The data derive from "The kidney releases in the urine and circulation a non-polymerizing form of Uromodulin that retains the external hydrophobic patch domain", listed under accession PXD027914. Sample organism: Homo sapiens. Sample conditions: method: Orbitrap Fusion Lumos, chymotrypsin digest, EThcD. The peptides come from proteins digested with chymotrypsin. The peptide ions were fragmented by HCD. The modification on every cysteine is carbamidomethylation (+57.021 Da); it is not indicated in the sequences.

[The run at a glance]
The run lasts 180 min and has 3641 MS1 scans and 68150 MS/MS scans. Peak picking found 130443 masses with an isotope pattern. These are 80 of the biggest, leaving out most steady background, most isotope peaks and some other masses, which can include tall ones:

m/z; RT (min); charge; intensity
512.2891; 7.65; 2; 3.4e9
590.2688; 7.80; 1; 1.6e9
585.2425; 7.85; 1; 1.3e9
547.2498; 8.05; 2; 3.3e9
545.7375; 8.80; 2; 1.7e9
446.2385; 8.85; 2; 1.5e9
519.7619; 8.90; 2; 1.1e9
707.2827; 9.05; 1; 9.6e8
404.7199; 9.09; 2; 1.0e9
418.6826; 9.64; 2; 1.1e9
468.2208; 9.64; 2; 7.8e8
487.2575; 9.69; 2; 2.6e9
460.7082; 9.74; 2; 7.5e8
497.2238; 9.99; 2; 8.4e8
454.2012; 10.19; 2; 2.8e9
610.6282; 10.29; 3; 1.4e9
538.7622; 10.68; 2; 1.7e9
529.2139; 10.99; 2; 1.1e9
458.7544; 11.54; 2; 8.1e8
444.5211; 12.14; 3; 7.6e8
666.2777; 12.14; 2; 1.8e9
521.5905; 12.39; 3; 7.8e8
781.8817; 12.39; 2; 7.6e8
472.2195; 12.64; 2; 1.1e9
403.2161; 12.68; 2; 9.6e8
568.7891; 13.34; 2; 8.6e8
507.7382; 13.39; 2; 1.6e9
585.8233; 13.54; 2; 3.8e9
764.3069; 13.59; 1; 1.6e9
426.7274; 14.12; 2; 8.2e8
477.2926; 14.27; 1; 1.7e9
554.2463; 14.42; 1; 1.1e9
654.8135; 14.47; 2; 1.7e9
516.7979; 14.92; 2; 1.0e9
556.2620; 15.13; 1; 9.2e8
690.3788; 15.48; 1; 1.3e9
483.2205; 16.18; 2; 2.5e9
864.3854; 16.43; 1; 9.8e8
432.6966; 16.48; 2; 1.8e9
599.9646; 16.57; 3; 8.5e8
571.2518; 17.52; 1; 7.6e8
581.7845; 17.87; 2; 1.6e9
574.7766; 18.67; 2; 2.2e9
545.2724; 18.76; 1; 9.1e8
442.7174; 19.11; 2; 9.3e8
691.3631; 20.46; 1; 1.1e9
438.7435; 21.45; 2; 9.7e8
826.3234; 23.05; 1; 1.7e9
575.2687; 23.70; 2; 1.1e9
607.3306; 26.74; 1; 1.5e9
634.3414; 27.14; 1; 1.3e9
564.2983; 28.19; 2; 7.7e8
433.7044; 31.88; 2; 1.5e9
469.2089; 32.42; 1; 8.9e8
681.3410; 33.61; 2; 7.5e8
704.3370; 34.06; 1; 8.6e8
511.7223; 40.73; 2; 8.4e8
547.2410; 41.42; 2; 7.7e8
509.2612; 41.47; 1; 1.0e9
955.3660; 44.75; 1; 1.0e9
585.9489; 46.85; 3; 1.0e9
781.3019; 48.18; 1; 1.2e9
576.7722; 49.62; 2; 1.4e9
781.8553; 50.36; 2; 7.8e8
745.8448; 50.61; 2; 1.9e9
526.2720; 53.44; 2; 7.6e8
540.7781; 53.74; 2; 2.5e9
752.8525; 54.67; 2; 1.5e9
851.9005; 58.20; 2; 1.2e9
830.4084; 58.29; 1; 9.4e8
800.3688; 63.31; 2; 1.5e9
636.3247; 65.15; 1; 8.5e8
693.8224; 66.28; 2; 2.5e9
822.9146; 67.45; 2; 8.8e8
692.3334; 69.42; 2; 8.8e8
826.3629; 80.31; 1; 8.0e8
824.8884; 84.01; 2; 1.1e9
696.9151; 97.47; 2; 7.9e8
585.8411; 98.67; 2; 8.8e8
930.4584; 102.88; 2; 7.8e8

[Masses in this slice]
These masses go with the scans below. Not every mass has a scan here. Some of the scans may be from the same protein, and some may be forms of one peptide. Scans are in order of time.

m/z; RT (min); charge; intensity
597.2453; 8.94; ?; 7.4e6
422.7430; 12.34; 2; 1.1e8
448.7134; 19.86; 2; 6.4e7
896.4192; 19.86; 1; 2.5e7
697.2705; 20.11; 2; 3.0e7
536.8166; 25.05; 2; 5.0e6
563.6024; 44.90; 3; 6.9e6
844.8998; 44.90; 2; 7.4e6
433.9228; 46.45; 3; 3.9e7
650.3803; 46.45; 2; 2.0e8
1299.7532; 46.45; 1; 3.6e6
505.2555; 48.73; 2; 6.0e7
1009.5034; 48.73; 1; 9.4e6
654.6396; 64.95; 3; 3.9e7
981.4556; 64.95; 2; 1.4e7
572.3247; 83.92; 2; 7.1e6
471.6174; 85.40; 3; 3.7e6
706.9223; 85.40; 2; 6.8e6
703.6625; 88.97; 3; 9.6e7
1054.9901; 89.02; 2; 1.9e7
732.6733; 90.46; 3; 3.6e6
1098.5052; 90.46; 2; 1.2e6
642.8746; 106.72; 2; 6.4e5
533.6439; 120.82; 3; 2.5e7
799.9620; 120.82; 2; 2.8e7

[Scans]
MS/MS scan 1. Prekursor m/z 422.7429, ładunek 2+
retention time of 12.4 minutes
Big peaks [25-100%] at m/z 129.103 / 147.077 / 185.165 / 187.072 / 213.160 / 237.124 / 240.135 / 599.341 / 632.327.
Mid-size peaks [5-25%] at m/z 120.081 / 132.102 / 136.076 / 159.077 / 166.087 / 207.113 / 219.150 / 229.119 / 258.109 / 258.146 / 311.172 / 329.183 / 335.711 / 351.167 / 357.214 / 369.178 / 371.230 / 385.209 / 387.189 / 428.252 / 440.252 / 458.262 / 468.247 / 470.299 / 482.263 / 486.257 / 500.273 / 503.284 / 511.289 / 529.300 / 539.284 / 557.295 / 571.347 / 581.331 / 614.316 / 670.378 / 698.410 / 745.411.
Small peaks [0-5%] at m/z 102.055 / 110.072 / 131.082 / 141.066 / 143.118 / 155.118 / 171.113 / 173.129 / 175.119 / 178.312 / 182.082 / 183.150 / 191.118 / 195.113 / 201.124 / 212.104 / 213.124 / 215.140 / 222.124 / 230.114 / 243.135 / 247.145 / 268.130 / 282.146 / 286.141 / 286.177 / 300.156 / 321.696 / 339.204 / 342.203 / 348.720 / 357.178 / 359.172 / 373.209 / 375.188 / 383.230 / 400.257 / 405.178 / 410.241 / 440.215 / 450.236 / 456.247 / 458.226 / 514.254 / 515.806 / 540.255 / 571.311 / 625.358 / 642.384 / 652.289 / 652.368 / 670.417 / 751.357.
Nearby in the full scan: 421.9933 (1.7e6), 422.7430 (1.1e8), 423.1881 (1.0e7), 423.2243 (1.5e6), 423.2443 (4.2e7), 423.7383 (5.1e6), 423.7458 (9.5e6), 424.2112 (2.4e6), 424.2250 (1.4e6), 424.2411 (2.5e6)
Peak labels: 147.077 -> y2 +AG, 375.188 -> y4 +EV, 503.284 -> y5 +K, 632.327 -> y6 +E, 745.411 -> y7 +L, 373.209 -> y7^2, 213.160 -> b2 +VL, 342.203 -> b3 +E, 470.299 -> b4 +K, 599.341 -> b5 +E, 698.410 -> b6 +V, 357.178 -> y4-H2O, 486.257 -> y5-NH3, 614.316 -> y6-H2O, 581.331 -> b5-H2O, 185.165 -> a2, 571.347 -> a5, 670.417 -> a6, 282.146 -> EVA-H2O internal, 300.156 -> EVA internal, 339.204 -> KEV-H2O internal, 357.214 -> KEV internal, 369.178 -> EKE-H2O internal, 371.230 -> LEK internal, 387.189 -> EKE internal, 428.252 -> KEVA internal, 500.273 -> LEKE internal, 102.055 -> imm(E)
Hits:
- VLEKEVAG	99%

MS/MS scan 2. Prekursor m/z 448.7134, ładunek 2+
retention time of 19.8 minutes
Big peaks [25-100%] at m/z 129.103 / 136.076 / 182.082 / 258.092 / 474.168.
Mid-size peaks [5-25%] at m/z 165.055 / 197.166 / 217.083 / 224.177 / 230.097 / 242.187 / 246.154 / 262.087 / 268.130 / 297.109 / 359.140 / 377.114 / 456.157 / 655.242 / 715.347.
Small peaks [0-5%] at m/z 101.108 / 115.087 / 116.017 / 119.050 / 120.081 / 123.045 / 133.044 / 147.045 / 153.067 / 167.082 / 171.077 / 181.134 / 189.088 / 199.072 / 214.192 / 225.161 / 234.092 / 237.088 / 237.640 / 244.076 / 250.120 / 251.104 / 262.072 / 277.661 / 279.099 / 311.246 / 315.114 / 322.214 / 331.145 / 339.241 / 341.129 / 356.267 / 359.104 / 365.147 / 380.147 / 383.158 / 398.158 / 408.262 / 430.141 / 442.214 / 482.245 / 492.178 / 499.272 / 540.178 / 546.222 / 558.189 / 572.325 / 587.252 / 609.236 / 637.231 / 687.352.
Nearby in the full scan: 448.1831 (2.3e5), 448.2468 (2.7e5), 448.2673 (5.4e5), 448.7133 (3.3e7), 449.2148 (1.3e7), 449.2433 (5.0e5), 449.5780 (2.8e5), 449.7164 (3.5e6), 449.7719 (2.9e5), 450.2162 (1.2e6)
Peak labels: 182.082 -> y1 +Y, 297.109 -> y2 +D, 398.158 -> y3 +T, 558.189 -> y4 +C, 655.242 -> y5 +P, 242.187 -> b2 +KI, 339.241 -> b3 +P, 499.272 -> b4 +C, 715.347 -> b6 +TD, 279.099 -> y2-H2O, 380.147 -> y3-H2O, 540.178 -> y4-H2O, 637.231 -> y5-H2O, 224.177 -> b2-H2O, 225.161 -> b2-NH3, 322.214 -> b3-NH3, 482.245 -> b4-NH3, 101.108 -> a1, 214.192 -> a2, 311.246 -> a3, 687.352 -> a6, 341.129 -> PCT-H2O internal, 359.104 -> CTD-H2O internal, 359.140 -> PCT internal, 377.114 -> CTD internal, 474.168 -> PCTD internal, 133.044 -> imm(C(cam)), 136.076 -> imm(Y)
Hits:
- KIPCTDY	99%

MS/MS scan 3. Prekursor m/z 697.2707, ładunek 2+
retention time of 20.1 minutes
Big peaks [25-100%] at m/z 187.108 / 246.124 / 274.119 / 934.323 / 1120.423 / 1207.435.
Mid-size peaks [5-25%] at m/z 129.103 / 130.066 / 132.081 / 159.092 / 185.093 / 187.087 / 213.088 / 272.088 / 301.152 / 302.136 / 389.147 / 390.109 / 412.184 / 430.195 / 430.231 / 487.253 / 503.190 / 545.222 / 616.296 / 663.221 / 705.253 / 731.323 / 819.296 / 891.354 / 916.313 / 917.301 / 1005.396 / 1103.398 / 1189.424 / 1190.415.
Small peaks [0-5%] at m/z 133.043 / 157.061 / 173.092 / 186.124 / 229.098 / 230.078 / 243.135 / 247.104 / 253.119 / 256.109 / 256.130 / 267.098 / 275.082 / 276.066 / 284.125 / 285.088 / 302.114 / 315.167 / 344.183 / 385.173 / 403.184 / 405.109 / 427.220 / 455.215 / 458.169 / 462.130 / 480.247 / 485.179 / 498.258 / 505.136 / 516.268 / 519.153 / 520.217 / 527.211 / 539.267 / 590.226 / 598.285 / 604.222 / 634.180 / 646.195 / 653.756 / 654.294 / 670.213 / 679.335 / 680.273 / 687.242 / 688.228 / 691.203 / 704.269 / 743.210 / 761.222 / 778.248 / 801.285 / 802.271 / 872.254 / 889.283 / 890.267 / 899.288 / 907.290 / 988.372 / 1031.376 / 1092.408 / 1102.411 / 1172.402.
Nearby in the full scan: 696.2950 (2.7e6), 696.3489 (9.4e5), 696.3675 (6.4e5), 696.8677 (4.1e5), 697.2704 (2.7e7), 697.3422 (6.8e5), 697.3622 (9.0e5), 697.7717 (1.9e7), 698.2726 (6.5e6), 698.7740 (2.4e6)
Peak labels: 187.108 -> y2 +PA, 302.136 -> y3 +D, 430.231 -> y4 +K, 487.253 -> y5 +G, 616.296 -> y6 +E, 731.323 -> y7 +D, 891.354 -> y8 +C, 1005.396 -> y9 +N, 1120.423 -> y10 +D, 653.756 -> y11^2 +W, 274.119 -> b2 +SW, 389.147 -> b3 +D, 503.190 -> b4 +N, 663.221 -> b5 +C, 778.248 -> b6 +D, 907.290 -> b7 +E, 1092.408 -> b9 +GK, 1207.435 -> b10 +D, 604.222 -> b10^2, 284.125 -> y3-H2O, 598.285 -> y6-H2O, 988.372 -> y9-NH3, 1102.411 -> y10-H2O, 1103.398 -> y10-NH3, 256.109 -> b2-H2O, 485.179 -> b4-H2O, 646.195 -> b5-NH3, 761.222 -> b6-NH3, 889.283 -> b7-H2O, 890.267 -> b7-NH3, 1189.424 -> b10-H2O, 1190.415 -> b10-NH3, 246.124 -> a2, 185.093 -> DP-CO internal, 186.124 -> GK internal, 213.088 -> DP internal, 230.078 -> DN internal, 275.082 -> NC internal, 276.066 -> CD internal, 301.152 -> GKD internal, 302.114 -> WD internal, 315.167 -> EGK internal, 390.109 -> DNC internal, 405.109 -> CDE internal, 430.195 -> DEGK internal, 462.130 -> CDEG internal, 505.136 -> DNCD internal, 519.153 -> NCDE internal, 133.043 -> imm(C(cam)), 159.092 -> imm(W)
Hits:
- SWDNCDEGKDPA	99%

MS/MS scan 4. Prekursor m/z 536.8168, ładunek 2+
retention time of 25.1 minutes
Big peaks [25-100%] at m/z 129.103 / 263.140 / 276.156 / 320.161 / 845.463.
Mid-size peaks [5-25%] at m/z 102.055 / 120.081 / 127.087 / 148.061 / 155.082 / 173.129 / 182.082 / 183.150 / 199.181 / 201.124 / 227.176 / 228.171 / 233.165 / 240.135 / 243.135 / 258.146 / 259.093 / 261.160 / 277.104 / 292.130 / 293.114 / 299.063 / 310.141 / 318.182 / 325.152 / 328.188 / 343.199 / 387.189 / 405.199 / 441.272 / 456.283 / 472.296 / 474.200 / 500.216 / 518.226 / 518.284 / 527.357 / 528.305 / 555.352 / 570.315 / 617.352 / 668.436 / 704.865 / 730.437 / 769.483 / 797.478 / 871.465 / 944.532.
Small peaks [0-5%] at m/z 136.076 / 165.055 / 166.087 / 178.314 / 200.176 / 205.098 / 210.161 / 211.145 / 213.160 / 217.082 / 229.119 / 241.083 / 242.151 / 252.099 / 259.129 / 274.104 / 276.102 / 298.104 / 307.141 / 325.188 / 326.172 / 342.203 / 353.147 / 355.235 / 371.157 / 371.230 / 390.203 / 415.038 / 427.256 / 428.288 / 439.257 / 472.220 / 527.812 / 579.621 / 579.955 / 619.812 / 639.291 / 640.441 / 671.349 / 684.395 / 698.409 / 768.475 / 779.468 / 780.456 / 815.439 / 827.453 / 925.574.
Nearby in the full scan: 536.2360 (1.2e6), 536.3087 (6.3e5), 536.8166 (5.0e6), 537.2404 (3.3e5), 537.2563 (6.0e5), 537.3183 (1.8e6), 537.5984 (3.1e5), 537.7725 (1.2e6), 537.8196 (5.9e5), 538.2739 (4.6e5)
Peak labels: 148.061 -> y1 +E, 276.156 -> y2 +K, 405.199 -> y3 +E, 518.284 -> y4 +L, 617.352 -> y5 +V, 730.437 -> y6 +L, 845.463 -> y7 +D, 944.532 -> y8 +V, 228.171 -> b2 +KV, 343.199 -> b3 +D, 456.283 -> b4 +L, 555.352 -> b5 +V, 668.436 -> b6 +L, 797.478 -> b7 +E, 925.574 -> b8 +K, 258.146 -> y2-H2O, 259.129 -> y2-NH3, 387.189 -> y3-H2O, 827.453 -> y7-H2O, 210.161 -> b2-H2O, 211.145 -> b2-NH3, 325.188 -> b3-H2O, 326.172 -> b3-NH3, 439.257 -> b4-NH3, 779.468 -> b7-H2O, 780.456 -> b7-NH3, 200.176 -> a2, 428.288 -> a4, 527.357 -> a5, 640.441 -> a6, 769.483 -> a7, 527.812 -> p-H2O^2, 528.305 -> p-NH3^2, 328.188 -> VDL internal, 342.203 -> VLE internal, 371.230 -> LEK internal, 427.256 -> VDLV internal, 441.272 -> DLVL internal, 102.055 -> imm(E)
Hits:
- KVDLVLEKE	99%

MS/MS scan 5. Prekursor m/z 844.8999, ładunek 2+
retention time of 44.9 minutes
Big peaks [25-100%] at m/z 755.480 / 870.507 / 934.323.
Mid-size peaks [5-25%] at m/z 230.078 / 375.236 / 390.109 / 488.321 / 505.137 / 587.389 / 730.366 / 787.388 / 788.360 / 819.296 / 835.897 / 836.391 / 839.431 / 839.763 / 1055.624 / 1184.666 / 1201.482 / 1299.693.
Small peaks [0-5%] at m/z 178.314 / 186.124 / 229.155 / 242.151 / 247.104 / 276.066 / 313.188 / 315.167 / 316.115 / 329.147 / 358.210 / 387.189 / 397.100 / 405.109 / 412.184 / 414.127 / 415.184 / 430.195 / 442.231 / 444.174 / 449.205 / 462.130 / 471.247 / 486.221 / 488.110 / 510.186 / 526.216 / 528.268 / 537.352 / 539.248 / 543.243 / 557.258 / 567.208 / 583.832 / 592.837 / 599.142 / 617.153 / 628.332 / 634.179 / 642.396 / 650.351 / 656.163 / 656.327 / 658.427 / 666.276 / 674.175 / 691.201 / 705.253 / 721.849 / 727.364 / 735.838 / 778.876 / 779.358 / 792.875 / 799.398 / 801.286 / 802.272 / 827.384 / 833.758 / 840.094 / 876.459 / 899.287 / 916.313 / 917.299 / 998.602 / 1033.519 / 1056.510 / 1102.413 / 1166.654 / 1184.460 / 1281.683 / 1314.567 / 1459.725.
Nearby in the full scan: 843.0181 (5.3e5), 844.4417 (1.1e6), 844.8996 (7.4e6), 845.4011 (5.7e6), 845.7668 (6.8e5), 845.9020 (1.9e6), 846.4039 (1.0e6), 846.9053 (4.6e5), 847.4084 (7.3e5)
Peak labels: 375.236 -> y3 +RSL, 488.321 -> y4 +I, 587.389 -> y5 +V, 658.427 -> y6 +A, 755.480 -> y7 +P, 870.507 -> y8 +D, 998.602 -> y9 +K, 1055.624 -> y10 +G, 1184.666 -> y11 +E, 592.837 -> y11^2, 1299.693 -> y12 +D, 650.351 -> y12^2, 1459.725 -> y13 +C, 730.366 -> y13^2, 787.388 -> y14^2 +N, 230.078 -> b2 +DN, 390.109 -> b3 +C, 505.137 -> b4 +D, 634.179 -> b5 +E, 691.201 -> b6 +G, 819.296 -> b7 +K, 934.323 -> b8 +D, 1102.413 -> b10 +PA, 1201.482 -> b11 +V, 1314.567 -> b12 +I, 735.838 -> b13^2 +R, 779.358 -> b14^2 +S, 358.210 -> y3-NH3, 1166.654 -> y11-H2O, 583.832 -> y11-H2O^2, 1281.683 -> y12-H2O, 721.849 -> y13-NH3^2, 778.876 -> y14-NH3^2, 488.110 -> b4-NH3, 617.153 -> b5-NH3, 674.175 -> b6-NH3, 801.286 -> b7-H2O, 802.272 -> b7-NH3, 916.313 -> b8-H2O, 917.299 -> b8-NH3, 1184.460 -> b11-NH3, 835.897 -> p-H2O^2, 836.391 -> p-NH3^2, 186.124 -> GK internal, 276.066 -> CD internal, 315.167 -> EGK internal, 405.109 -> CDE internal, 430.195 -> DEGK internal, 462.130 -> CDEG internal, 537.352 -> PAVIR internal
Hits:
- DNCDEGKDPAVIRSL	99%

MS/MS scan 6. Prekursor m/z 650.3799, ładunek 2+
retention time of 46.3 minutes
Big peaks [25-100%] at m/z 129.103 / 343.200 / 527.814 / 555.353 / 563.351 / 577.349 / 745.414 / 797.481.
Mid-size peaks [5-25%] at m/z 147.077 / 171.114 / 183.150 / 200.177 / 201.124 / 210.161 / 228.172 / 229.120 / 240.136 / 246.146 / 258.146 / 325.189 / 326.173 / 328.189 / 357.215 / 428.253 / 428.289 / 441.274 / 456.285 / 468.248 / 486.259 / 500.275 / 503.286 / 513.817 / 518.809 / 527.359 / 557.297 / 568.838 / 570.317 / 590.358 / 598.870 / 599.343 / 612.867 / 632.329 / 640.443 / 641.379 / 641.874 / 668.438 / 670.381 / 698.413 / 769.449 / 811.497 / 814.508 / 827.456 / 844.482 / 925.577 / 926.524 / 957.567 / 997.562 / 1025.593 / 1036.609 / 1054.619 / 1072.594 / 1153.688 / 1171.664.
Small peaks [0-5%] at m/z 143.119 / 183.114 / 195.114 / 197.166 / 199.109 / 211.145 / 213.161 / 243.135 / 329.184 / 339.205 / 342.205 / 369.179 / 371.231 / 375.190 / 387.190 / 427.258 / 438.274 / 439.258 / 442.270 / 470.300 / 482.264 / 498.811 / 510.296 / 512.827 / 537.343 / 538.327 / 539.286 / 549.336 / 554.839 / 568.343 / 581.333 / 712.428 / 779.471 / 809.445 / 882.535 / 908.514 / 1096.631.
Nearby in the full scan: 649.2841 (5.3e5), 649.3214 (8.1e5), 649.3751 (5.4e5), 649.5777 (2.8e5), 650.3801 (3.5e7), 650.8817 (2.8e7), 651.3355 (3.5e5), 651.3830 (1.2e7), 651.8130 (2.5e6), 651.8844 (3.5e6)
Relative to scan 4, the neutral mass is about 227.13 Da heavier. The peaks in common include that scan's b2, b3, b4, b5, b6, b7 and b8. Shifted by that mass: scan 4's y1 to 375.190 (y4 here), y2 to 503.286 (y5 here), y3 to 632.329 (y6 here), y4 to 745.414 (y7 here), y5 to 844.482 (y8 here).
Peak labels: 147.077 -> y2 +AG, 246.146 -> y3 +V, 375.190 -> y4 +E, 503.286 -> y5 +K, 632.329 -> y6 +E, 745.414 -> y7 +L, 844.482 -> y8 +V, 957.567 -> y9 +L, 1072.594 -> y10 +D, 1171.664 -> y11 +V, 228.172 -> b2 +KV, 343.200 -> b3 +D, 456.285 -> b4 +L, 555.353 -> b5 +V, 668.438 -> b6 +L, 797.481 -> b7 +E, 925.577 -> b8 +K, 1054.619 -> b9 +E, 527.814 -> b9^2, 1153.688 -> b10 +V, 577.349 -> b10^2, 612.867 -> b11^2 +A, 486.259 -> y5-NH3, 827.456 -> y8-NH3, 210.161 -> b2-H2O, 211.145 -> b2-NH3, 325.189 -> b3-H2O, 326.173 -> b3-NH3, 438.274 -> b4-H2O, 439.258 -> b4-NH3, 537.343 -> b5-H2O, 538.327 -> b5-NH3, 779.471 -> b7-H2O, 1036.609 -> b9-H2O, 518.809 -> b9-H2O^2, 568.343 -> b10-H2O^2, 568.838 -> b10-NH3^2, 200.177 -> a2, 428.289 -> a4, 527.359 -> a5, 640.443 -> a6, 641.379 -> p-H2O^2, 641.874 -> p-NH3^2, 143.119 -> VA-CO internal, 171.114 -> VA internal, 201.124 -> DL-CO internal, 213.161 -> LV internal, 229.120 -> DL internal, 240.136 -> EK-H2O internal, 243.135 -> LE internal, 258.146 -> EK internal, 328.189 -> VDL internal, 339.205 -> KEV-H2O internal, 342.205 -> VLE internal, 357.215 -> KEV internal, 369.179 -> EKE-H2O internal, 371.231 -> LEK internal, 387.190 -> EKE internal, 427.258 -> VDLV internal, 428.253 -> KEVA internal, 441.274 -> DLVL internal, 470.300 -> VLEK internal, 500.275 -> LEKE internal
Hits:
- KVDLVLEKEVAG	99%

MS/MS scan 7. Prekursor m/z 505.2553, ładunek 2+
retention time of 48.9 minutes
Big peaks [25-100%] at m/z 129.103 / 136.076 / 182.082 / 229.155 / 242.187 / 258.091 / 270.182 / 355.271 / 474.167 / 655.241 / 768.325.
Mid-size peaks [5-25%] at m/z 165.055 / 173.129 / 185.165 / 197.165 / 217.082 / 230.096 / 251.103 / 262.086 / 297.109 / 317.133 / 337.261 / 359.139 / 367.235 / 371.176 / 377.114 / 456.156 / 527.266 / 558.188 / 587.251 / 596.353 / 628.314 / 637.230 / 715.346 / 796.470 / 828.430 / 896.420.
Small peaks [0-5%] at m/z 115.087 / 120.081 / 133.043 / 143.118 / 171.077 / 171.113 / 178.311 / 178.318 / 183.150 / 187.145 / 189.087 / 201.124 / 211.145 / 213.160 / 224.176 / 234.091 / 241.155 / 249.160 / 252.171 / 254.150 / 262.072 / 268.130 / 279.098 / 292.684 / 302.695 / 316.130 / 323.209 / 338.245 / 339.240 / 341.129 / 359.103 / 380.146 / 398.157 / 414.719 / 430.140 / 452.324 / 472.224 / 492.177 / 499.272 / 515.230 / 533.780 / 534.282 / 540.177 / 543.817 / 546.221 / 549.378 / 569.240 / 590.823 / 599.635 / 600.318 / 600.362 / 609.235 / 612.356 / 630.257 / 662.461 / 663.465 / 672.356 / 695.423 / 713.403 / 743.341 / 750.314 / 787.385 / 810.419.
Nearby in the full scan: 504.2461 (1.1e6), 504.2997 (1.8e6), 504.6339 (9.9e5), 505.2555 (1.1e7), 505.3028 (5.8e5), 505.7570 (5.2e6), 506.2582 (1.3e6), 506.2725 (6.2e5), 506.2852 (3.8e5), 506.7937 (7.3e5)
Against scan 2, the neutral mass is about 113.08 Da heavier. Recurring here: that scan's y1, y2, y3, y4 and y5. Moved by the same mass: that scan's b2 to 355.271 (b3 here), b3 to 452.324 (b4 here), b4 to 612.356 (b5 here), b6 to 828.430 (b7 here).
Peak labels: 182.082 -> y1 +Y, 297.109 -> y2 +D, 398.157 -> y3 +T, 558.188 -> y4 +C, 655.241 -> y5 +P, 768.325 -> y6 +I, 896.420 -> y7 +K, 242.187 -> b2 +IK, 355.271 -> b3 +I, 452.324 -> b4 +P, 612.356 -> b5 +C, 713.403 -> b6 +T, 828.430 -> b7 +D, 414.719 -> b7^2, 279.098 -> y2-H2O, 380.146 -> y3-H2O, 540.177 -> y4-H2O, 637.230 -> y5-H2O, 750.314 -> y6-H2O, 224.176 -> b2-H2O, 337.261 -> b3-H2O, 338.245 -> b3-NH3, 810.419 -> b7-H2O, 183.150 -> IP-CO internal, 189.087 -> TD-CO internal, 211.145 -> IP internal, 217.082 -> TD internal, 230.096 -> PC-CO internal, 234.091 -> CT-CO internal, 258.091 -> PC internal, 262.086 -> CT internal, 339.240 -> KIP internal, 341.129 -> PCT-H2O internal, 359.103 -> CTD-H2O internal, 359.139 -> PCT internal, 371.176 -> IPC internal, 377.114 -> CTD internal, 472.224 -> IPCT internal, 474.167 -> PCTD internal, 499.272 -> KIPC internal, 133.043 -> imm(C(cam)), 136.076 -> imm(Y)
Hits:
- IKIPCTDY	99%

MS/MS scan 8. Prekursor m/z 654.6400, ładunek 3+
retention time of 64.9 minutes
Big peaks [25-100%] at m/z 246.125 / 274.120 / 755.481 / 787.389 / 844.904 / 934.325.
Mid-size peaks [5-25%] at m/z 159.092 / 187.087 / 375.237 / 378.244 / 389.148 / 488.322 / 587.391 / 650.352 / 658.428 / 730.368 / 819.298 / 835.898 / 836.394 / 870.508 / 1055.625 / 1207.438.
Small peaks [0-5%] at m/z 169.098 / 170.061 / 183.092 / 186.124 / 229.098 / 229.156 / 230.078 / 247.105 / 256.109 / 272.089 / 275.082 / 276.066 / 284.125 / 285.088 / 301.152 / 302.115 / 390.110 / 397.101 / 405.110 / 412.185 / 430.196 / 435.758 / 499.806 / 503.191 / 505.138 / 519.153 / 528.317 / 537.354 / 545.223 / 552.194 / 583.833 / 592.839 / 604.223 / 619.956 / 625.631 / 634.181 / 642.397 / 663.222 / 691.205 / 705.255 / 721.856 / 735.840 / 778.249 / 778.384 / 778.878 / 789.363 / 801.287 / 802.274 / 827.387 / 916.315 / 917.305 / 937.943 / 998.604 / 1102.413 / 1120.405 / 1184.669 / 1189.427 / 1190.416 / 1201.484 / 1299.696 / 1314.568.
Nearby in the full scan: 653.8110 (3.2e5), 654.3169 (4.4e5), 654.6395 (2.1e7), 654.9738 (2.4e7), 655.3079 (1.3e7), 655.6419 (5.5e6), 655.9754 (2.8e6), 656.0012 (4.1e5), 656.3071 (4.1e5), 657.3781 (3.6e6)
Compared with scan 5, the neutral mass is about 273.11 Da heavier. Recurring here: that scan's y9, y10, y11, y11^2, y12, y12^2, y13^2 and y14^2. Moved by the same mass: that scan's b2 to 503.191 (b4 here), b3 to 663.222 (b5 here), b4 to 778.249 (b6 here), b8 to 1207.438 (b10 here).
Peak labels: 375.237 -> y3 +RSL, 488.322 -> y4 +I, 587.391 -> y5 +V, 658.428 -> y6 +A, 755.481 -> y7 +P, 378.244 -> y7^2, 870.508 -> y8 +D, 435.758 -> y8^2, 998.604 -> y9 +K, 499.806 -> y9^2, 1055.625 -> y10 +G, 528.317 -> y10^2, 1184.669 -> y11 +E, 592.839 -> y11^2, 1299.696 -> y12 +D, 650.352 -> y12^2, 730.368 -> y13^2 +C, 787.389 -> y14^2 +N, 844.904 -> y15^2 +D, 937.943 -> y16^2 +W, 625.631 -> y16^3, 274.120 -> b2 +SW, 389.148 -> b3 +D, 503.191 -> b4 +N, 663.222 -> b5 +C, 778.249 -> b6 +D, 1207.438 -> b10, 604.223 -> b10^2, 583.833 -> y11-H2O^2, 721.856 -> y13-NH3^2, 778.384 -> y14-H2O^2, 778.878 -> y14-NH3^2, 835.898 -> y15-H2O^2, 836.394 -> y15-NH3^2, 256.109 -> b2-H2O, 1189.427 -> b10-H2O, 1190.416 -> b10-NH3, 246.125 -> a2, 169.098 -> PA internal, 186.124 -> GK internal, 230.078 -> DN internal, 275.082 -> NC internal, 276.066 -> CD internal, 284.125 -> DPA internal, 301.152 -> GKD internal, 302.115 -> WD internal, 390.110 -> DNC internal, 405.110 -> CDE internal, 430.196 -> DEGK internal, 505.138 -> DNCD internal, 519.153 -> NCDE internal, 537.354 -> PAVIR internal, 159.092 -> imm(W)
Hits:
- SWDNCDEGKDPAVIRSL	99%

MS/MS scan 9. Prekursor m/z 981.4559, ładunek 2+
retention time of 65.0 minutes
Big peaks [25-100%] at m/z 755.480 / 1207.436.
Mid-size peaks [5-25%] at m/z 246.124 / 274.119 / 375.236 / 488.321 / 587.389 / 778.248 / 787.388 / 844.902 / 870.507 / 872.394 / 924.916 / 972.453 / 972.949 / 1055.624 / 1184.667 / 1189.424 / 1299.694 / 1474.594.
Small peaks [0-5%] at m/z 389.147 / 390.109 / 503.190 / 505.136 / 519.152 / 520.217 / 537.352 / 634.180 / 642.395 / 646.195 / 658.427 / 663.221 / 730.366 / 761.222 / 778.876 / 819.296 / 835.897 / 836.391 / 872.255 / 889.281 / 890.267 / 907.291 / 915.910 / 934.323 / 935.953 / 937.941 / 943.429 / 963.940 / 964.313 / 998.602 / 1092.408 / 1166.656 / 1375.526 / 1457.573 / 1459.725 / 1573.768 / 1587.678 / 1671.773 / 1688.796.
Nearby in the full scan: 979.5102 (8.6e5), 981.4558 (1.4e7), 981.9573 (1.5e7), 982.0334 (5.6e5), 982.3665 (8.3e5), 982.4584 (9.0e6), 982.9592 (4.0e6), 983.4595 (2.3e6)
Same neutral mass as scan 8, in a different charge state and at about the same time. Recurring here: scan 8's y9, y10, y11, y12, y13^2, y14^2, y15^2 and y16^2.
Peak labels: 375.236 -> y3 +RSL, 488.321 -> y4 +I, 587.389 -> y5 +V, 658.427 -> y6 +A, 755.480 -> y7 +P, 870.507 -> y8 +D, 998.602 -> y9 +K, 1055.624 -> y10 +G, 1184.667 -> y11 +E, 1299.694 -> y12 +D, 1459.725 -> y13 +C, 730.366 -> y13^2, 1573.768 -> y14 +N, 787.388 -> y14^2, 1688.796 -> y15 +D, 844.902 -> y15^2, 937.941 -> y16^2 +W, 274.119 -> b2 +SW, 389.147 -> b3 +D, 503.190 -> b4 +N, 663.221 -> b5 +C, 778.248 -> b6 +D, 907.291 -> b7 +E, 964.313 -> b8 +G, 1092.408 -> b9 +K, 1207.436 -> b10 +D, 1375.526 -> b12 +PA, 1474.594 -> b13 +V, 1587.678 -> b14 +I, 872.394 -> b15^2 +R, 915.910 -> b16^2 +S, 1166.656 -> y11-H2O, 778.876 -> y14-NH3^2, 1671.773 -> y15-NH3, 835.897 -> y15-H2O^2, 836.391 -> y15-NH3^2, 646.195 -> b5-NH3, 761.222 -> b6-NH3, 889.281 -> b7-H2O, 890.267 -> b7-NH3, 1189.424 -> b10-H2O, 1457.573 -> b13-NH3, 246.124 -> a2, 972.453 -> p-H2O^2, 972.949 -> p-NH3^2, 390.109 -> DNC internal, 505.136 -> DNCD internal, 519.152 -> NCDE internal, 537.352 -> PAVIR internal
Hits:
- SWDNCDEGKDPAVIRSL	99%

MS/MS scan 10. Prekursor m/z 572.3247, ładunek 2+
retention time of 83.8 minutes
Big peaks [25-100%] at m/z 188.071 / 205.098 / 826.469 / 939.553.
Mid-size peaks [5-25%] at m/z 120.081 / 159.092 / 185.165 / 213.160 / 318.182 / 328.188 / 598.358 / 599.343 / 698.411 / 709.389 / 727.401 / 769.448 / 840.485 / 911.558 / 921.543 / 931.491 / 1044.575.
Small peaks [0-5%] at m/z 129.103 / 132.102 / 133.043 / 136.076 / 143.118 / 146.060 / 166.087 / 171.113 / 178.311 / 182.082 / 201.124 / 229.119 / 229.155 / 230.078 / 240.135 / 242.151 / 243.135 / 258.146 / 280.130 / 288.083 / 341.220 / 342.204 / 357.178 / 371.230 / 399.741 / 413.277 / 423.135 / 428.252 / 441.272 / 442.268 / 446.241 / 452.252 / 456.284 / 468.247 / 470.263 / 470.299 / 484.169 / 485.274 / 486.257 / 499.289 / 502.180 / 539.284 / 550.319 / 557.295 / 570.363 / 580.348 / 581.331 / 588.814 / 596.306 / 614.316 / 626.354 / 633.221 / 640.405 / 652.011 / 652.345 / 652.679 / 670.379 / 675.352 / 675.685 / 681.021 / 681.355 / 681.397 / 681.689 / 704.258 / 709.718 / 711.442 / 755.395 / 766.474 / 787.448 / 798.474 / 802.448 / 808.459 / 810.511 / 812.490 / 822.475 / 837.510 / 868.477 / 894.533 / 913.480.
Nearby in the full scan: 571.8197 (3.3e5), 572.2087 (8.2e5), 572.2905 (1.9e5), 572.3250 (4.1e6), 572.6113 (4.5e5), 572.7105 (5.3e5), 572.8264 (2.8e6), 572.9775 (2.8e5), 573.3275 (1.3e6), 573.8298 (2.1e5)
Relative to scan 1, this peptide measures about 299.16 Da heavier. The peaks in common include that scan's b2, b3, b4, b5 and b6. Shifted by that mass: that scan's y2 to 446.241 (y4 here), y5 to 802.448 (y7 here), y6 to 931.491 (y8 here), y7 to 1044.575 (y9 here).
Peak labels: 205.098 -> y1 +W, 318.182 -> y2 +L, 446.241 -> y4 +AG, 802.448 -> y7 +KEV, 931.491 -> y8 +E, 1044.575 -> y9 +L, 213.160 -> b2 +VL, 342.204 -> b3 +E, 470.299 -> b4 +K, 599.343 -> b5 +E, 698.411 -> b6 +V, 769.448 -> b7 +A, 826.469 -> b8 +G, 939.553 -> b9 +L, 913.480 -> y8-H2O, 581.331 -> b5-H2O, 808.459 -> b8-H2O, 921.543 -> b9-H2O, 185.165 -> a2, 798.474 -> a8, 911.558 -> a9, 143.118 -> VA-CO internal, 171.113 -> VA internal, 201.124 -> EV-CO internal, 229.119 -> EV internal, 240.135 -> EK-H2O internal, 242.151 -> AGL internal, 243.135 -> LE internal, 258.146 -> EK internal, 341.220 -> VAGL internal, 357.178 -> EVAG internal, 371.230 -> LEK internal, 428.252 -> KEVA internal, 486.257 -> EKEV internal, 159.092 -> imm(W)
Hits:
- VLEKEVAGLW	99%

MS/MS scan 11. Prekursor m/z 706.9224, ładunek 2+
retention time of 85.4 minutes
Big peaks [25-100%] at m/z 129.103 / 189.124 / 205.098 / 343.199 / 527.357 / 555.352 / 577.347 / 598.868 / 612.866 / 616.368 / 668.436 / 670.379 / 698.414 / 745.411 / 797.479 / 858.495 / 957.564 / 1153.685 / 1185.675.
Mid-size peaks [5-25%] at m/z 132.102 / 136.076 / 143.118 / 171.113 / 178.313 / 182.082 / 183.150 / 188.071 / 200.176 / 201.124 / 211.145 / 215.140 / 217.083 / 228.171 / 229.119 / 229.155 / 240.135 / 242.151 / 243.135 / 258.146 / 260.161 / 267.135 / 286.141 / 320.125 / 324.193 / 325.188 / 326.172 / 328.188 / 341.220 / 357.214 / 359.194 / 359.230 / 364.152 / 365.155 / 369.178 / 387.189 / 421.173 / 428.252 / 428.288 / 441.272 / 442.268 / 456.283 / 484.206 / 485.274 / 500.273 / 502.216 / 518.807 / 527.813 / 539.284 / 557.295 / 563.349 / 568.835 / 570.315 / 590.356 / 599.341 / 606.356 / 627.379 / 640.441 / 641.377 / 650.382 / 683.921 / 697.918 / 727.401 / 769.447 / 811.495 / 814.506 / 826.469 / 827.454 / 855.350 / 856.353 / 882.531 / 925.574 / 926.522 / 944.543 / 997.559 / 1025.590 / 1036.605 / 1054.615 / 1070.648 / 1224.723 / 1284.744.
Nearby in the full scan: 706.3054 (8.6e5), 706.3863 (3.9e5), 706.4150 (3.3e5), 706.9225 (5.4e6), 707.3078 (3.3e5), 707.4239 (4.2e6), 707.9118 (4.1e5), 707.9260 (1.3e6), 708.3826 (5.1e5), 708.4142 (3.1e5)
Compared with scan 6, this peptide measures about 113.09 Da heavier. Recurring here: scan 6's b6, b7, b8, b9, b9^2, b10, b10^2 and b11^2. Moved by the same mass: scan 6's y2 to 260.161 (y3 here), y3 to 359.230 (y4 here), y5 to 616.368 (y6 here), y6 to 745.411 (y7 here), y7 to 858.495 (y8 here).
Peak labels: 132.102 -> y1 +L, 189.124 -> y2 +G, 260.161 -> y3 +A, 359.230 -> y4 +V, 616.368 -> y6 +KE, 745.411 -> y7 +E, 858.495 -> y8 +L, 957.564 -> y9 +V, 1070.648 -> y10 +L, 1185.675 -> y11 +D, 1284.744 -> y12 +V, 228.171 -> b2 +KV, 343.199 -> b3 +D, 456.283 -> b4 +L, 555.352 -> b5 +V, 668.436 -> b6 +L, 797.479 -> b7 +E, 925.574 -> b8 +K, 1054.615 -> b9 +E, 527.813 -> b9^2, 1153.685 -> b10 +V, 577.347 -> b10^2, 1224.723 -> b11 +A, 612.866 -> b11^2, 641.377 -> b12^2 +G, 171.113 -> y2-H2O, 242.151 -> y3-H2O, 341.220 -> y4-H2O, 599.341 -> y6-NH3, 727.401 -> y7-H2O, 211.145 -> b2-NH3, 325.188 -> b3-H2O, 326.172 -> b3-NH3, 1036.605 -> b9-H2O, 518.807 -> b9-H2O^2, 568.835 -> b10-NH3^2, 200.176 -> a2, 428.288 -> a4, 527.357 -> a5, 640.441 -> a6, 697.918 -> p-H2O^2, 698.414 -> p-NH3^2, 201.124 -> DL-CO internal, 215.140 -> LE-CO internal, 229.119 -> DL internal, 240.135 -> EK-H2O internal, 243.135 -> LE internal, 258.146 -> EK internal, 328.188 -> VDL internal, 357.214 -> KEV internal, 369.178 -> EKE-H2O internal, 387.189 -> EKE internal, 428.252 -> KEVA internal, 441.272 -> DLVL internal, 500.273 -> LEKE internal
Hits:
- KVDLVLEKEVAGL	99%

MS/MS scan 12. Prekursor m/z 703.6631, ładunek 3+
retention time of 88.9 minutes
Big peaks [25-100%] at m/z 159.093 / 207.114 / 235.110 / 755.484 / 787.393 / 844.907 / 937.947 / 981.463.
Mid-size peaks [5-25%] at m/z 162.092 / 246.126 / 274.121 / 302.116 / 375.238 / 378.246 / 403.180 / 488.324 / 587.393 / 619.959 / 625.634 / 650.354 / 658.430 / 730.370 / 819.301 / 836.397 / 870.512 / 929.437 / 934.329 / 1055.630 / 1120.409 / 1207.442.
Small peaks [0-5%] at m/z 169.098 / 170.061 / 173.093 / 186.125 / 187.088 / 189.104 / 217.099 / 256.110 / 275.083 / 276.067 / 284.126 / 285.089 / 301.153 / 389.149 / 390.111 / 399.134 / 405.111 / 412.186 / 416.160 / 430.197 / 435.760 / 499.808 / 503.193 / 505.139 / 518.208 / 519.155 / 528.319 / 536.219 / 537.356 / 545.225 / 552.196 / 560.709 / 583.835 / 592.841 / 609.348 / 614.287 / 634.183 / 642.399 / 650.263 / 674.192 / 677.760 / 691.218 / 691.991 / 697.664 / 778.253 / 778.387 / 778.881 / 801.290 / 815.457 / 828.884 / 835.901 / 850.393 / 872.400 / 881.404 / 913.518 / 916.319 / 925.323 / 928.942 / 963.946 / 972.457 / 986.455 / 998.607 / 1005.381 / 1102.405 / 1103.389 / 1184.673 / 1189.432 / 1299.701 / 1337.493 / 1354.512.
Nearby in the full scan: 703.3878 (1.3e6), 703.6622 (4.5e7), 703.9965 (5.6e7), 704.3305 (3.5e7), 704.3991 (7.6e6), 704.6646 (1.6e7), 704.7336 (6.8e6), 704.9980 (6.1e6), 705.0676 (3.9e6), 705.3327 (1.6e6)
Against scan 8, the neutral mass is about 147.07 Da heavier. Shared peaks include scan 8's y11^2, y12, y12^2, y13^2, y14^2, y15^2, y16^2 and y16^3. Moved by the same mass, divided by the ion's charge: scan 8's b3 to 536.219 (b4 here), b4 to 650.263 (b5 here), b6 to 925.323 (b7 here), b10 to 1354.512 (b11 here), b10^2 to 677.760 (b11^2 here).
Peak labels: 375.238 -> y3 +RSL, 488.324 -> y4 +I, 587.393 -> y5 +V, 658.430 -> y6 +A, 755.484 -> y7 +P, 378.246 -> y7^2, 870.512 -> y8 +D, 435.760 -> y8^2, 998.607 -> y9 +K, 499.808 -> y9^2, 1055.630 -> y10 +G, 528.319 -> y10^2, 1184.673 -> y11 +E, 592.841 -> y11^2, 1299.701 -> y12 +D, 650.354 -> y12^2, 730.370 -> y13^2 +C, 787.393 -> y14^2 +N, 844.907 -> y15^2 +D, 937.947 -> y16^2 +W, 625.634 -> y16^3, 981.463 -> y17^2 +S, 235.110 -> b2 +FS, 536.219 -> b4 +WD, 650.263 -> b5 +N, 925.323 -> b7 +CD, 1354.512 -> b11, 677.760 -> b11^2, 583.835 -> y11-H2O^2, 778.387 -> y14-H2O^2, 778.881 -> y14-NH3^2, 835.901 -> y15-H2O^2, 836.397 -> y15-NH3^2, 928.942 -> y16-H2O^2, 929.437 -> y16-NH3^2, 972.457 -> y17-H2O^2, 217.099 -> b2-H2O, 403.180 -> b3-H2O, 518.208 -> b4-H2O, 1337.493 -> b11-NH3, 207.114 -> a2, 697.664 -> p-H2O^3, 169.098 -> PA internal, 186.125 -> GK internal, 246.126 -> SW-CO internal, 256.110 -> SW-H2O internal, 274.121 -> SW internal, 275.083 -> NC internal, 276.067 -> CD internal, 284.126 -> DPA internal, 301.153 -> GKD internal, 302.116 -> WD internal, 389.149 -> SWD internal, 390.111 -> DNC internal, 405.111 -> CDE internal, 416.160 -> WDN internal, 430.197 -> DEGK internal, 503.193 -> SWDN internal, 505.139 -> DNCD internal, 519.155 -> NCDE internal, 537.356 -> PAVIR internal, 159.093 -> imm(W)
Hits:
- FSWDNCDEGKDPAVIRSL	99%

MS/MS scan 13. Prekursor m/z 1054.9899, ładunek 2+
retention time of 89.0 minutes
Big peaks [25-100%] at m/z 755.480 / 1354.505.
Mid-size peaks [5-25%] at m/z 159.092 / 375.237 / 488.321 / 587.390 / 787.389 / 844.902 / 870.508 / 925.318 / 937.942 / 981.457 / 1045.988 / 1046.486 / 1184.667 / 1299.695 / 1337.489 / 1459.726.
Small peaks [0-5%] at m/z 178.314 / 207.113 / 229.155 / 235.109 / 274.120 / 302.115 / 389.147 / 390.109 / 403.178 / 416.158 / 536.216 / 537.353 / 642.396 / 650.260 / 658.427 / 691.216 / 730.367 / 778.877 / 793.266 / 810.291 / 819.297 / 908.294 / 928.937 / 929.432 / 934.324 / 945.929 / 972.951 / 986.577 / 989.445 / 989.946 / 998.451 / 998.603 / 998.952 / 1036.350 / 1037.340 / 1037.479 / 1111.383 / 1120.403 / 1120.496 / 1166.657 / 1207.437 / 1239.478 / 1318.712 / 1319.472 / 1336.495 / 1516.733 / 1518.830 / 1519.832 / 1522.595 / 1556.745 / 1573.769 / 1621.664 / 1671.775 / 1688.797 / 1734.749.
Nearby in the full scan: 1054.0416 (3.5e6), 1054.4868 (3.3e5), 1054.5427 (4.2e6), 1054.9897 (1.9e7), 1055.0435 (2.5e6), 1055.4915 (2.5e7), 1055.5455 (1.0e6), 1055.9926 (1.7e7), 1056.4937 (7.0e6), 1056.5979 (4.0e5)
Same neutral mass as scan 12, at another charge and at about the same time. Shared peaks include scan 12's y9, y11, y12, y13^2, y14^2, y15^2, y16^2 and y17^2.
Peak labels: 375.237 -> y3 +RSL, 488.321 -> y4 +I, 587.390 -> y5 +V, 658.427 -> y6 +A, 755.480 -> y7 +P, 870.508 -> y8 +D, 998.603 -> y9 +K, 1184.667 -> y11 +EG, 1299.695 -> y12 +D, 1459.726 -> y13 +C, 730.367 -> y13^2, 1573.769 -> y14 +N, 787.389 -> y14^2, 1688.797 -> y15 +D, 844.902 -> y15^2, 937.942 -> y16^2 +W, 981.457 -> y17^2 +S, 235.109 -> b2 +FS, 536.216 -> b4 +WD, 650.260 -> b5 +N, 810.291 -> b6 +C, 925.318 -> b7 +D, 1111.383 -> b9 +EG, 1239.478 -> b10 +K, 1354.505 -> b11 +D, 1522.595 -> b13 +PA, 1621.664 -> b14 +V, 1734.749 -> b15 +I, 945.929 -> b16^2 +R, 989.445 -> b17^2 +S, 1166.657 -> y11-H2O, 1556.745 -> y14-NH3, 778.877 -> y14-NH3^2, 1671.775 -> y15-NH3, 928.937 -> y16-H2O^2, 929.432 -> y16-NH3^2, 972.951 -> y17-NH3^2, 403.178 -> b3-H2O, 793.266 -> b6-NH3, 908.294 -> b7-NH3, 1036.350 -> b8-H2O, 1037.340 -> b8-NH3, 1336.495 -> b11-H2O, 1337.489 -> b11-NH3, 207.113 -> a2, 1045.988 -> p-H2O^2, 1046.486 -> p-NH3^2, 274.120 -> SW internal, 302.115 -> WD internal, 389.147 -> SWD internal, 390.109 -> DNC internal, 416.158 -> WDN internal, 537.353 -> PAVIR internal, 159.092 -> imm(W), 989.946 -> b17^2+i
Hits:
- FSWDNCDEGKDPAVIRSL	99%

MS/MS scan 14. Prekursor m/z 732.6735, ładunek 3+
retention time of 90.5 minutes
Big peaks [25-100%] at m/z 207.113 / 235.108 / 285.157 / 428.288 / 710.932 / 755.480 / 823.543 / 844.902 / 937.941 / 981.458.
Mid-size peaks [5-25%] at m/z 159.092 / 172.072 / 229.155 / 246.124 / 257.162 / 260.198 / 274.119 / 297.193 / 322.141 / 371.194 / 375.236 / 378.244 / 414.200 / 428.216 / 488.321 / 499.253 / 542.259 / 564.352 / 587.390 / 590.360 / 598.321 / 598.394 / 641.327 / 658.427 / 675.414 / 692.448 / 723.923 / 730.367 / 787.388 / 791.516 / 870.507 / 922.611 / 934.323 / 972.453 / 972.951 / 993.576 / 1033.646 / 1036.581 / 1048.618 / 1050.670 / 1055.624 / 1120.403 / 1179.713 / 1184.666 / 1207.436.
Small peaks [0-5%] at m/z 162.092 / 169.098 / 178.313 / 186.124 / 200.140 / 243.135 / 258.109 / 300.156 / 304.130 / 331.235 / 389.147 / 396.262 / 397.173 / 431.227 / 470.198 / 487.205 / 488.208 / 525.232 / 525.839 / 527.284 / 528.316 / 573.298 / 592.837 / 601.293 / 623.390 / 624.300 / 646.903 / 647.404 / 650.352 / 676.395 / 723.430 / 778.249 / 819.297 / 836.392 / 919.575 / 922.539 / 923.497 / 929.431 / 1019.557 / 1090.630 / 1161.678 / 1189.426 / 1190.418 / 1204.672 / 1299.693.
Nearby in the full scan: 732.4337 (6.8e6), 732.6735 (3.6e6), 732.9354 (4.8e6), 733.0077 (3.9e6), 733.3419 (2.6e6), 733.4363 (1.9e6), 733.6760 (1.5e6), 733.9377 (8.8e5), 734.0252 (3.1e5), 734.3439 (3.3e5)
Relative to scan 12, this peptide measures about 87.03 Da heavier. Shared peaks include that scan's y11^2, y12, y12^2, y13^2, y14^2, y15^2, y16^2 and y17^2. Shifted by that mass: that scan's b2 to 322.141 (b3 here).
Peak labels: 375.236 -> y3 +RSL, 488.321 -> y4 +I, 587.390 -> y5 +V, 658.427 -> y6 +A, 755.480 -> y7 +P, 378.244 -> y7^2, 870.507 -> y8 +D, 1055.624 -> y10 +GK, 528.316 -> y10^2, 1184.666 -> y11 +E, 592.837 -> y11^2, 1299.693 -> y12 +D, 650.352 -> y12^2, 730.367 -> y13^2 +C, 787.388 -> y14^2 +N, 844.902 -> y15^2 +D, 937.941 -> y16^2 +W, 981.458 -> y17^2 +S, 235.108 -> b2 +SF, 322.141 -> b3 +S, 836.392 -> y15-NH3^2, 929.431 -> y16-NH3^2, 972.453 -> y17-H2O^2, 972.951 -> y17-NH3^2, 304.130 -> b3-H2O, 207.113 -> a2, 169.098 -> PA internal, 186.124 -> GK internal, 246.124 -> SW-CO internal, 274.119 -> SW internal, 389.147 -> SWD internal, 159.092 -> imm(W)
Hits:
- SFSWDNCDEGKDPAVIRSL	99%

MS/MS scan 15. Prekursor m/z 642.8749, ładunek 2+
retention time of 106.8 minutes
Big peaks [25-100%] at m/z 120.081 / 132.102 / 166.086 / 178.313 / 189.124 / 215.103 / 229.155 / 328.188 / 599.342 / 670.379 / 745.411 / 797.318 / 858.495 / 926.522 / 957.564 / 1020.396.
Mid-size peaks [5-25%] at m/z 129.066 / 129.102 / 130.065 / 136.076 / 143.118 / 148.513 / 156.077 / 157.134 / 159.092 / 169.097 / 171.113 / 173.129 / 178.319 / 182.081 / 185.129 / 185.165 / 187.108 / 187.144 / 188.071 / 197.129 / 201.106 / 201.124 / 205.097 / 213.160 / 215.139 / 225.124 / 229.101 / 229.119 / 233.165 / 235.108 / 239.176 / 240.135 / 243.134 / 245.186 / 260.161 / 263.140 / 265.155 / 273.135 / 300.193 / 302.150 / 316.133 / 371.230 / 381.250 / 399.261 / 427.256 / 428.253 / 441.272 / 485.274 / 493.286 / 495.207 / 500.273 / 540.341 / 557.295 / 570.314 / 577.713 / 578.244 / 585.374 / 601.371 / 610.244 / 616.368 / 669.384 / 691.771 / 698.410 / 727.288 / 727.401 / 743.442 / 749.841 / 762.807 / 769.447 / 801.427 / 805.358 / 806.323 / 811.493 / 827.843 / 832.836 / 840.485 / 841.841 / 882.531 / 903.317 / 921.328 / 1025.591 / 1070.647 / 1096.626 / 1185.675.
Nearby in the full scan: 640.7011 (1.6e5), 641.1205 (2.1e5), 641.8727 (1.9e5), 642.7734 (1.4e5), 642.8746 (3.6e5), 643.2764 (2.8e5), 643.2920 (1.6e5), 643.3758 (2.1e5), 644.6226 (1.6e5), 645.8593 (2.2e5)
Against scan 11, this peptide measures about 128.10 Da lighter. Shared peaks include scan 11's y2, y3, y6, y7, y8, y9, y10 and y11. Shifted by that mass: that scan's b3 to 215.103 (b2 here), b4 to 328.188 (b3 here), b5 to 427.256 (b4 here), b6 to 540.341 (b5 here), b7 to 669.384 (b6 here).
Peak labels: 132.102 -> y1 +L, 189.124 -> y2 +G, 260.161 -> y3 +A, 616.368 -> y6 +KEV, 745.411 -> y7 +E, 858.495 -> y8 +L, 957.564 -> y9 +V, 1070.647 -> y10 +L, 1185.675 -> y11 +D, 215.103 -> b2 +VD, 328.188 -> b3 +L, 427.256 -> b4 +V, 540.341 -> b5 +L, 669.384 -> b6 +E, 926.522 -> b8 +KE, 1025.591 -> b9 +V, 1096.626 -> b10 +A, 171.113 -> y2-H2O, 599.342 -> y6-NH3, 727.401 -> y7-H2O, 840.485 -> y8-H2O, 187.108 -> a2, 300.193 -> a3, 399.261 -> a4, 371.230 -> LEK internal, 428.253 -> KEVA internal, 441.272 -> DLVL internal, 500.273 -> LEKE internal
Hits:
- VDLVLEKEVAGL	99%

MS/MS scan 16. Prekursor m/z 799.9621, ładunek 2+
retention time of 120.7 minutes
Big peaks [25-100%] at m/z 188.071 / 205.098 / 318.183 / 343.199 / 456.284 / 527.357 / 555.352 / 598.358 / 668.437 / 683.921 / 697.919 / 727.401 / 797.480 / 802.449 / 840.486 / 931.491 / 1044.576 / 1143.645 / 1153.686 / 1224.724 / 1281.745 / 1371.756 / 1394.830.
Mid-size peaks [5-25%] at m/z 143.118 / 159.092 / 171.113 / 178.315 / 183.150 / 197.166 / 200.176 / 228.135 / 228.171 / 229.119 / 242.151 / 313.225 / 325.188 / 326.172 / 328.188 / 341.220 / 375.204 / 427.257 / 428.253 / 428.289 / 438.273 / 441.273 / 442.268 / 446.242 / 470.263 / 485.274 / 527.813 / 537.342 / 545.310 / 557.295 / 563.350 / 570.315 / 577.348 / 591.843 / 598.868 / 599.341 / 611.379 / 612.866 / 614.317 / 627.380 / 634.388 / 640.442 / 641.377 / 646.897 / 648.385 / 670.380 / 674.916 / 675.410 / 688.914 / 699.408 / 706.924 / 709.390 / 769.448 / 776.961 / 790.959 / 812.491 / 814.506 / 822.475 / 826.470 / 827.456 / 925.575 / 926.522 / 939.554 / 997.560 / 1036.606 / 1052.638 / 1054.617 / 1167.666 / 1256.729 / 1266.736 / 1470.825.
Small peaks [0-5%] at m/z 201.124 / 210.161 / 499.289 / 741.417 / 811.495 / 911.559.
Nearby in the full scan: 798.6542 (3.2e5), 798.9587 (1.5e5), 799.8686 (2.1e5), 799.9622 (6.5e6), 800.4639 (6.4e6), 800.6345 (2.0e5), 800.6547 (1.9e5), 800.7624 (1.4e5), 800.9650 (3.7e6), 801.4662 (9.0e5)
Against scan 11, the neutral mass is about 186.08 Da heavier. Shared peaks include scan 11's b8, b9, b9^2, b10, b10^2, b11, b11^2 and b12^2. Moved by the same mass: that scan's y1 to 318.183 (y2 here), y2 to 375.204 (y3 here), y3 to 446.242 (y4 here), y4 to 545.310 (y5 here), y6 to 802.449 (y7 here).
Peak labels: 205.098 -> y1 +W, 318.183 -> y2 +L, 375.204 -> y3 +G, 446.242 -> y4 +A, 545.310 -> y5 +V, 802.449 -> y7 +KE, 931.491 -> y8 +E, 1044.576 -> y9 +L, 1143.645 -> y10 +V, 1256.729 -> y11 +L, 1371.756 -> y12 +D, 1470.825 -> y13 +V, 228.171 -> b2 +KV, 343.199 -> b3 +D, 456.284 -> b4 +L, 555.352 -> b5 +V, 668.437 -> b6 +L, 797.480 -> b7 +E, 925.575 -> b8 +K, 1054.617 -> b9 +E, 527.813 -> b9^2, 1153.686 -> b10 +V, 577.348 -> b10^2, 1224.724 -> b11 +A, 612.866 -> b11^2, 1281.745 -> b12 +G, 641.377 -> b12^2, 1394.830 -> b13 +L, 697.919 -> b13^2, 727.401 -> y13-NH3^2, 210.161 -> b2-H2O, 325.188 -> b3-H2O, 326.172 -> b3-NH3, 438.273 -> b4-H2O, 537.342 -> b5-H2O, 1036.606 -> b9-H2O, 688.914 -> b13-H2O^2, 200.176 -> a2, 428.289 -> a4, 527.357 -> a5, 640.442 -> a6, 790.959 -> p-H2O^2, 143.118 -> VA-CO internal, 171.113 -> VA internal, 201.124 -> DL-CO internal, 228.135 -> VAG internal, 229.119 -> DL internal, 242.151 -> AGL internal, 328.188 -> VDL internal, 341.220 -> VAGL internal, 427.257 -> VDLV internal, 428.253 -> KEVA internal, 441.273 -> DLVL internal, 159.092 -> imm(W)
Hits:
- KVDLVLEKEVAGLW	99%

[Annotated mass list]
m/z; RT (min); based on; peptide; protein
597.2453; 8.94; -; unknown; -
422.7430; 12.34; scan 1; VLEKEVAG; GM2A
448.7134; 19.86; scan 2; KIPCTDY; GM2A
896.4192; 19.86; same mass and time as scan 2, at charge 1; KIPCTDY; GM2A
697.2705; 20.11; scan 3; SWDNCDEGKDPA; GM2A
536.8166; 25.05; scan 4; KVDLVLEKE; GM2A
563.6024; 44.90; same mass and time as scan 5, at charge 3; DNCDEGKDPAVIRSL; GM2A
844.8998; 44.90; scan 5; DNCDEGKDPAVIRSL; GM2A
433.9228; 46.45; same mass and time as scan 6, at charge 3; KVDLVLEKEVAG; GM2A
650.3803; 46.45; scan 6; KVDLVLEKEVAG; GM2A
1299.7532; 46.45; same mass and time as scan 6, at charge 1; KVDLVLEKEVAG; GM2A
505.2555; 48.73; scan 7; IKIPCTDY; GM2A
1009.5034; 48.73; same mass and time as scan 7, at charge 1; IKIPCTDY; GM2A
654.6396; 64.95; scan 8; SWDNCDEGKDPAVIRSL; GM2A
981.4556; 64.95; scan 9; SWDNCDEGKDPAVIRSL; GM2A
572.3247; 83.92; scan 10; VLEKEVAGLW; GM2A
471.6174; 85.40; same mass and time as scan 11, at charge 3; KVDLVLEKEVAGL; GM2A
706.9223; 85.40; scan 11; KVDLVLEKEVAGL; GM2A
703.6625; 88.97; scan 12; FSWDNCDEGKDPAVIRSL; GM2A
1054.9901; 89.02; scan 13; FSWDNCDEGKDPAVIRSL; GM2A
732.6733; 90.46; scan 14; SFSWDNCDEGKDPAVIRSL; GM2A
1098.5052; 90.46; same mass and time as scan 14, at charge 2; SFSWDNCDEGKDPAVIRSL; GM2A
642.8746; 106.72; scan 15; VDLVLEKEVAGL; GM2A
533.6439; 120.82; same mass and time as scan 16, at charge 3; KVDLVLEKEVAGLW; GM2A
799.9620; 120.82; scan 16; KVDLVLEKEVAGLW; GM2A

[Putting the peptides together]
- Scans 1, 2, 3, 4, 5, 6, 7, 8, 9, 10, 11, 12, 13, 14, 15 and 16: 14 peptides of Ganglioside GM2 activator (GM2A, P17900). These scans cover residues 33-51 and 81-102 of its 193 residues.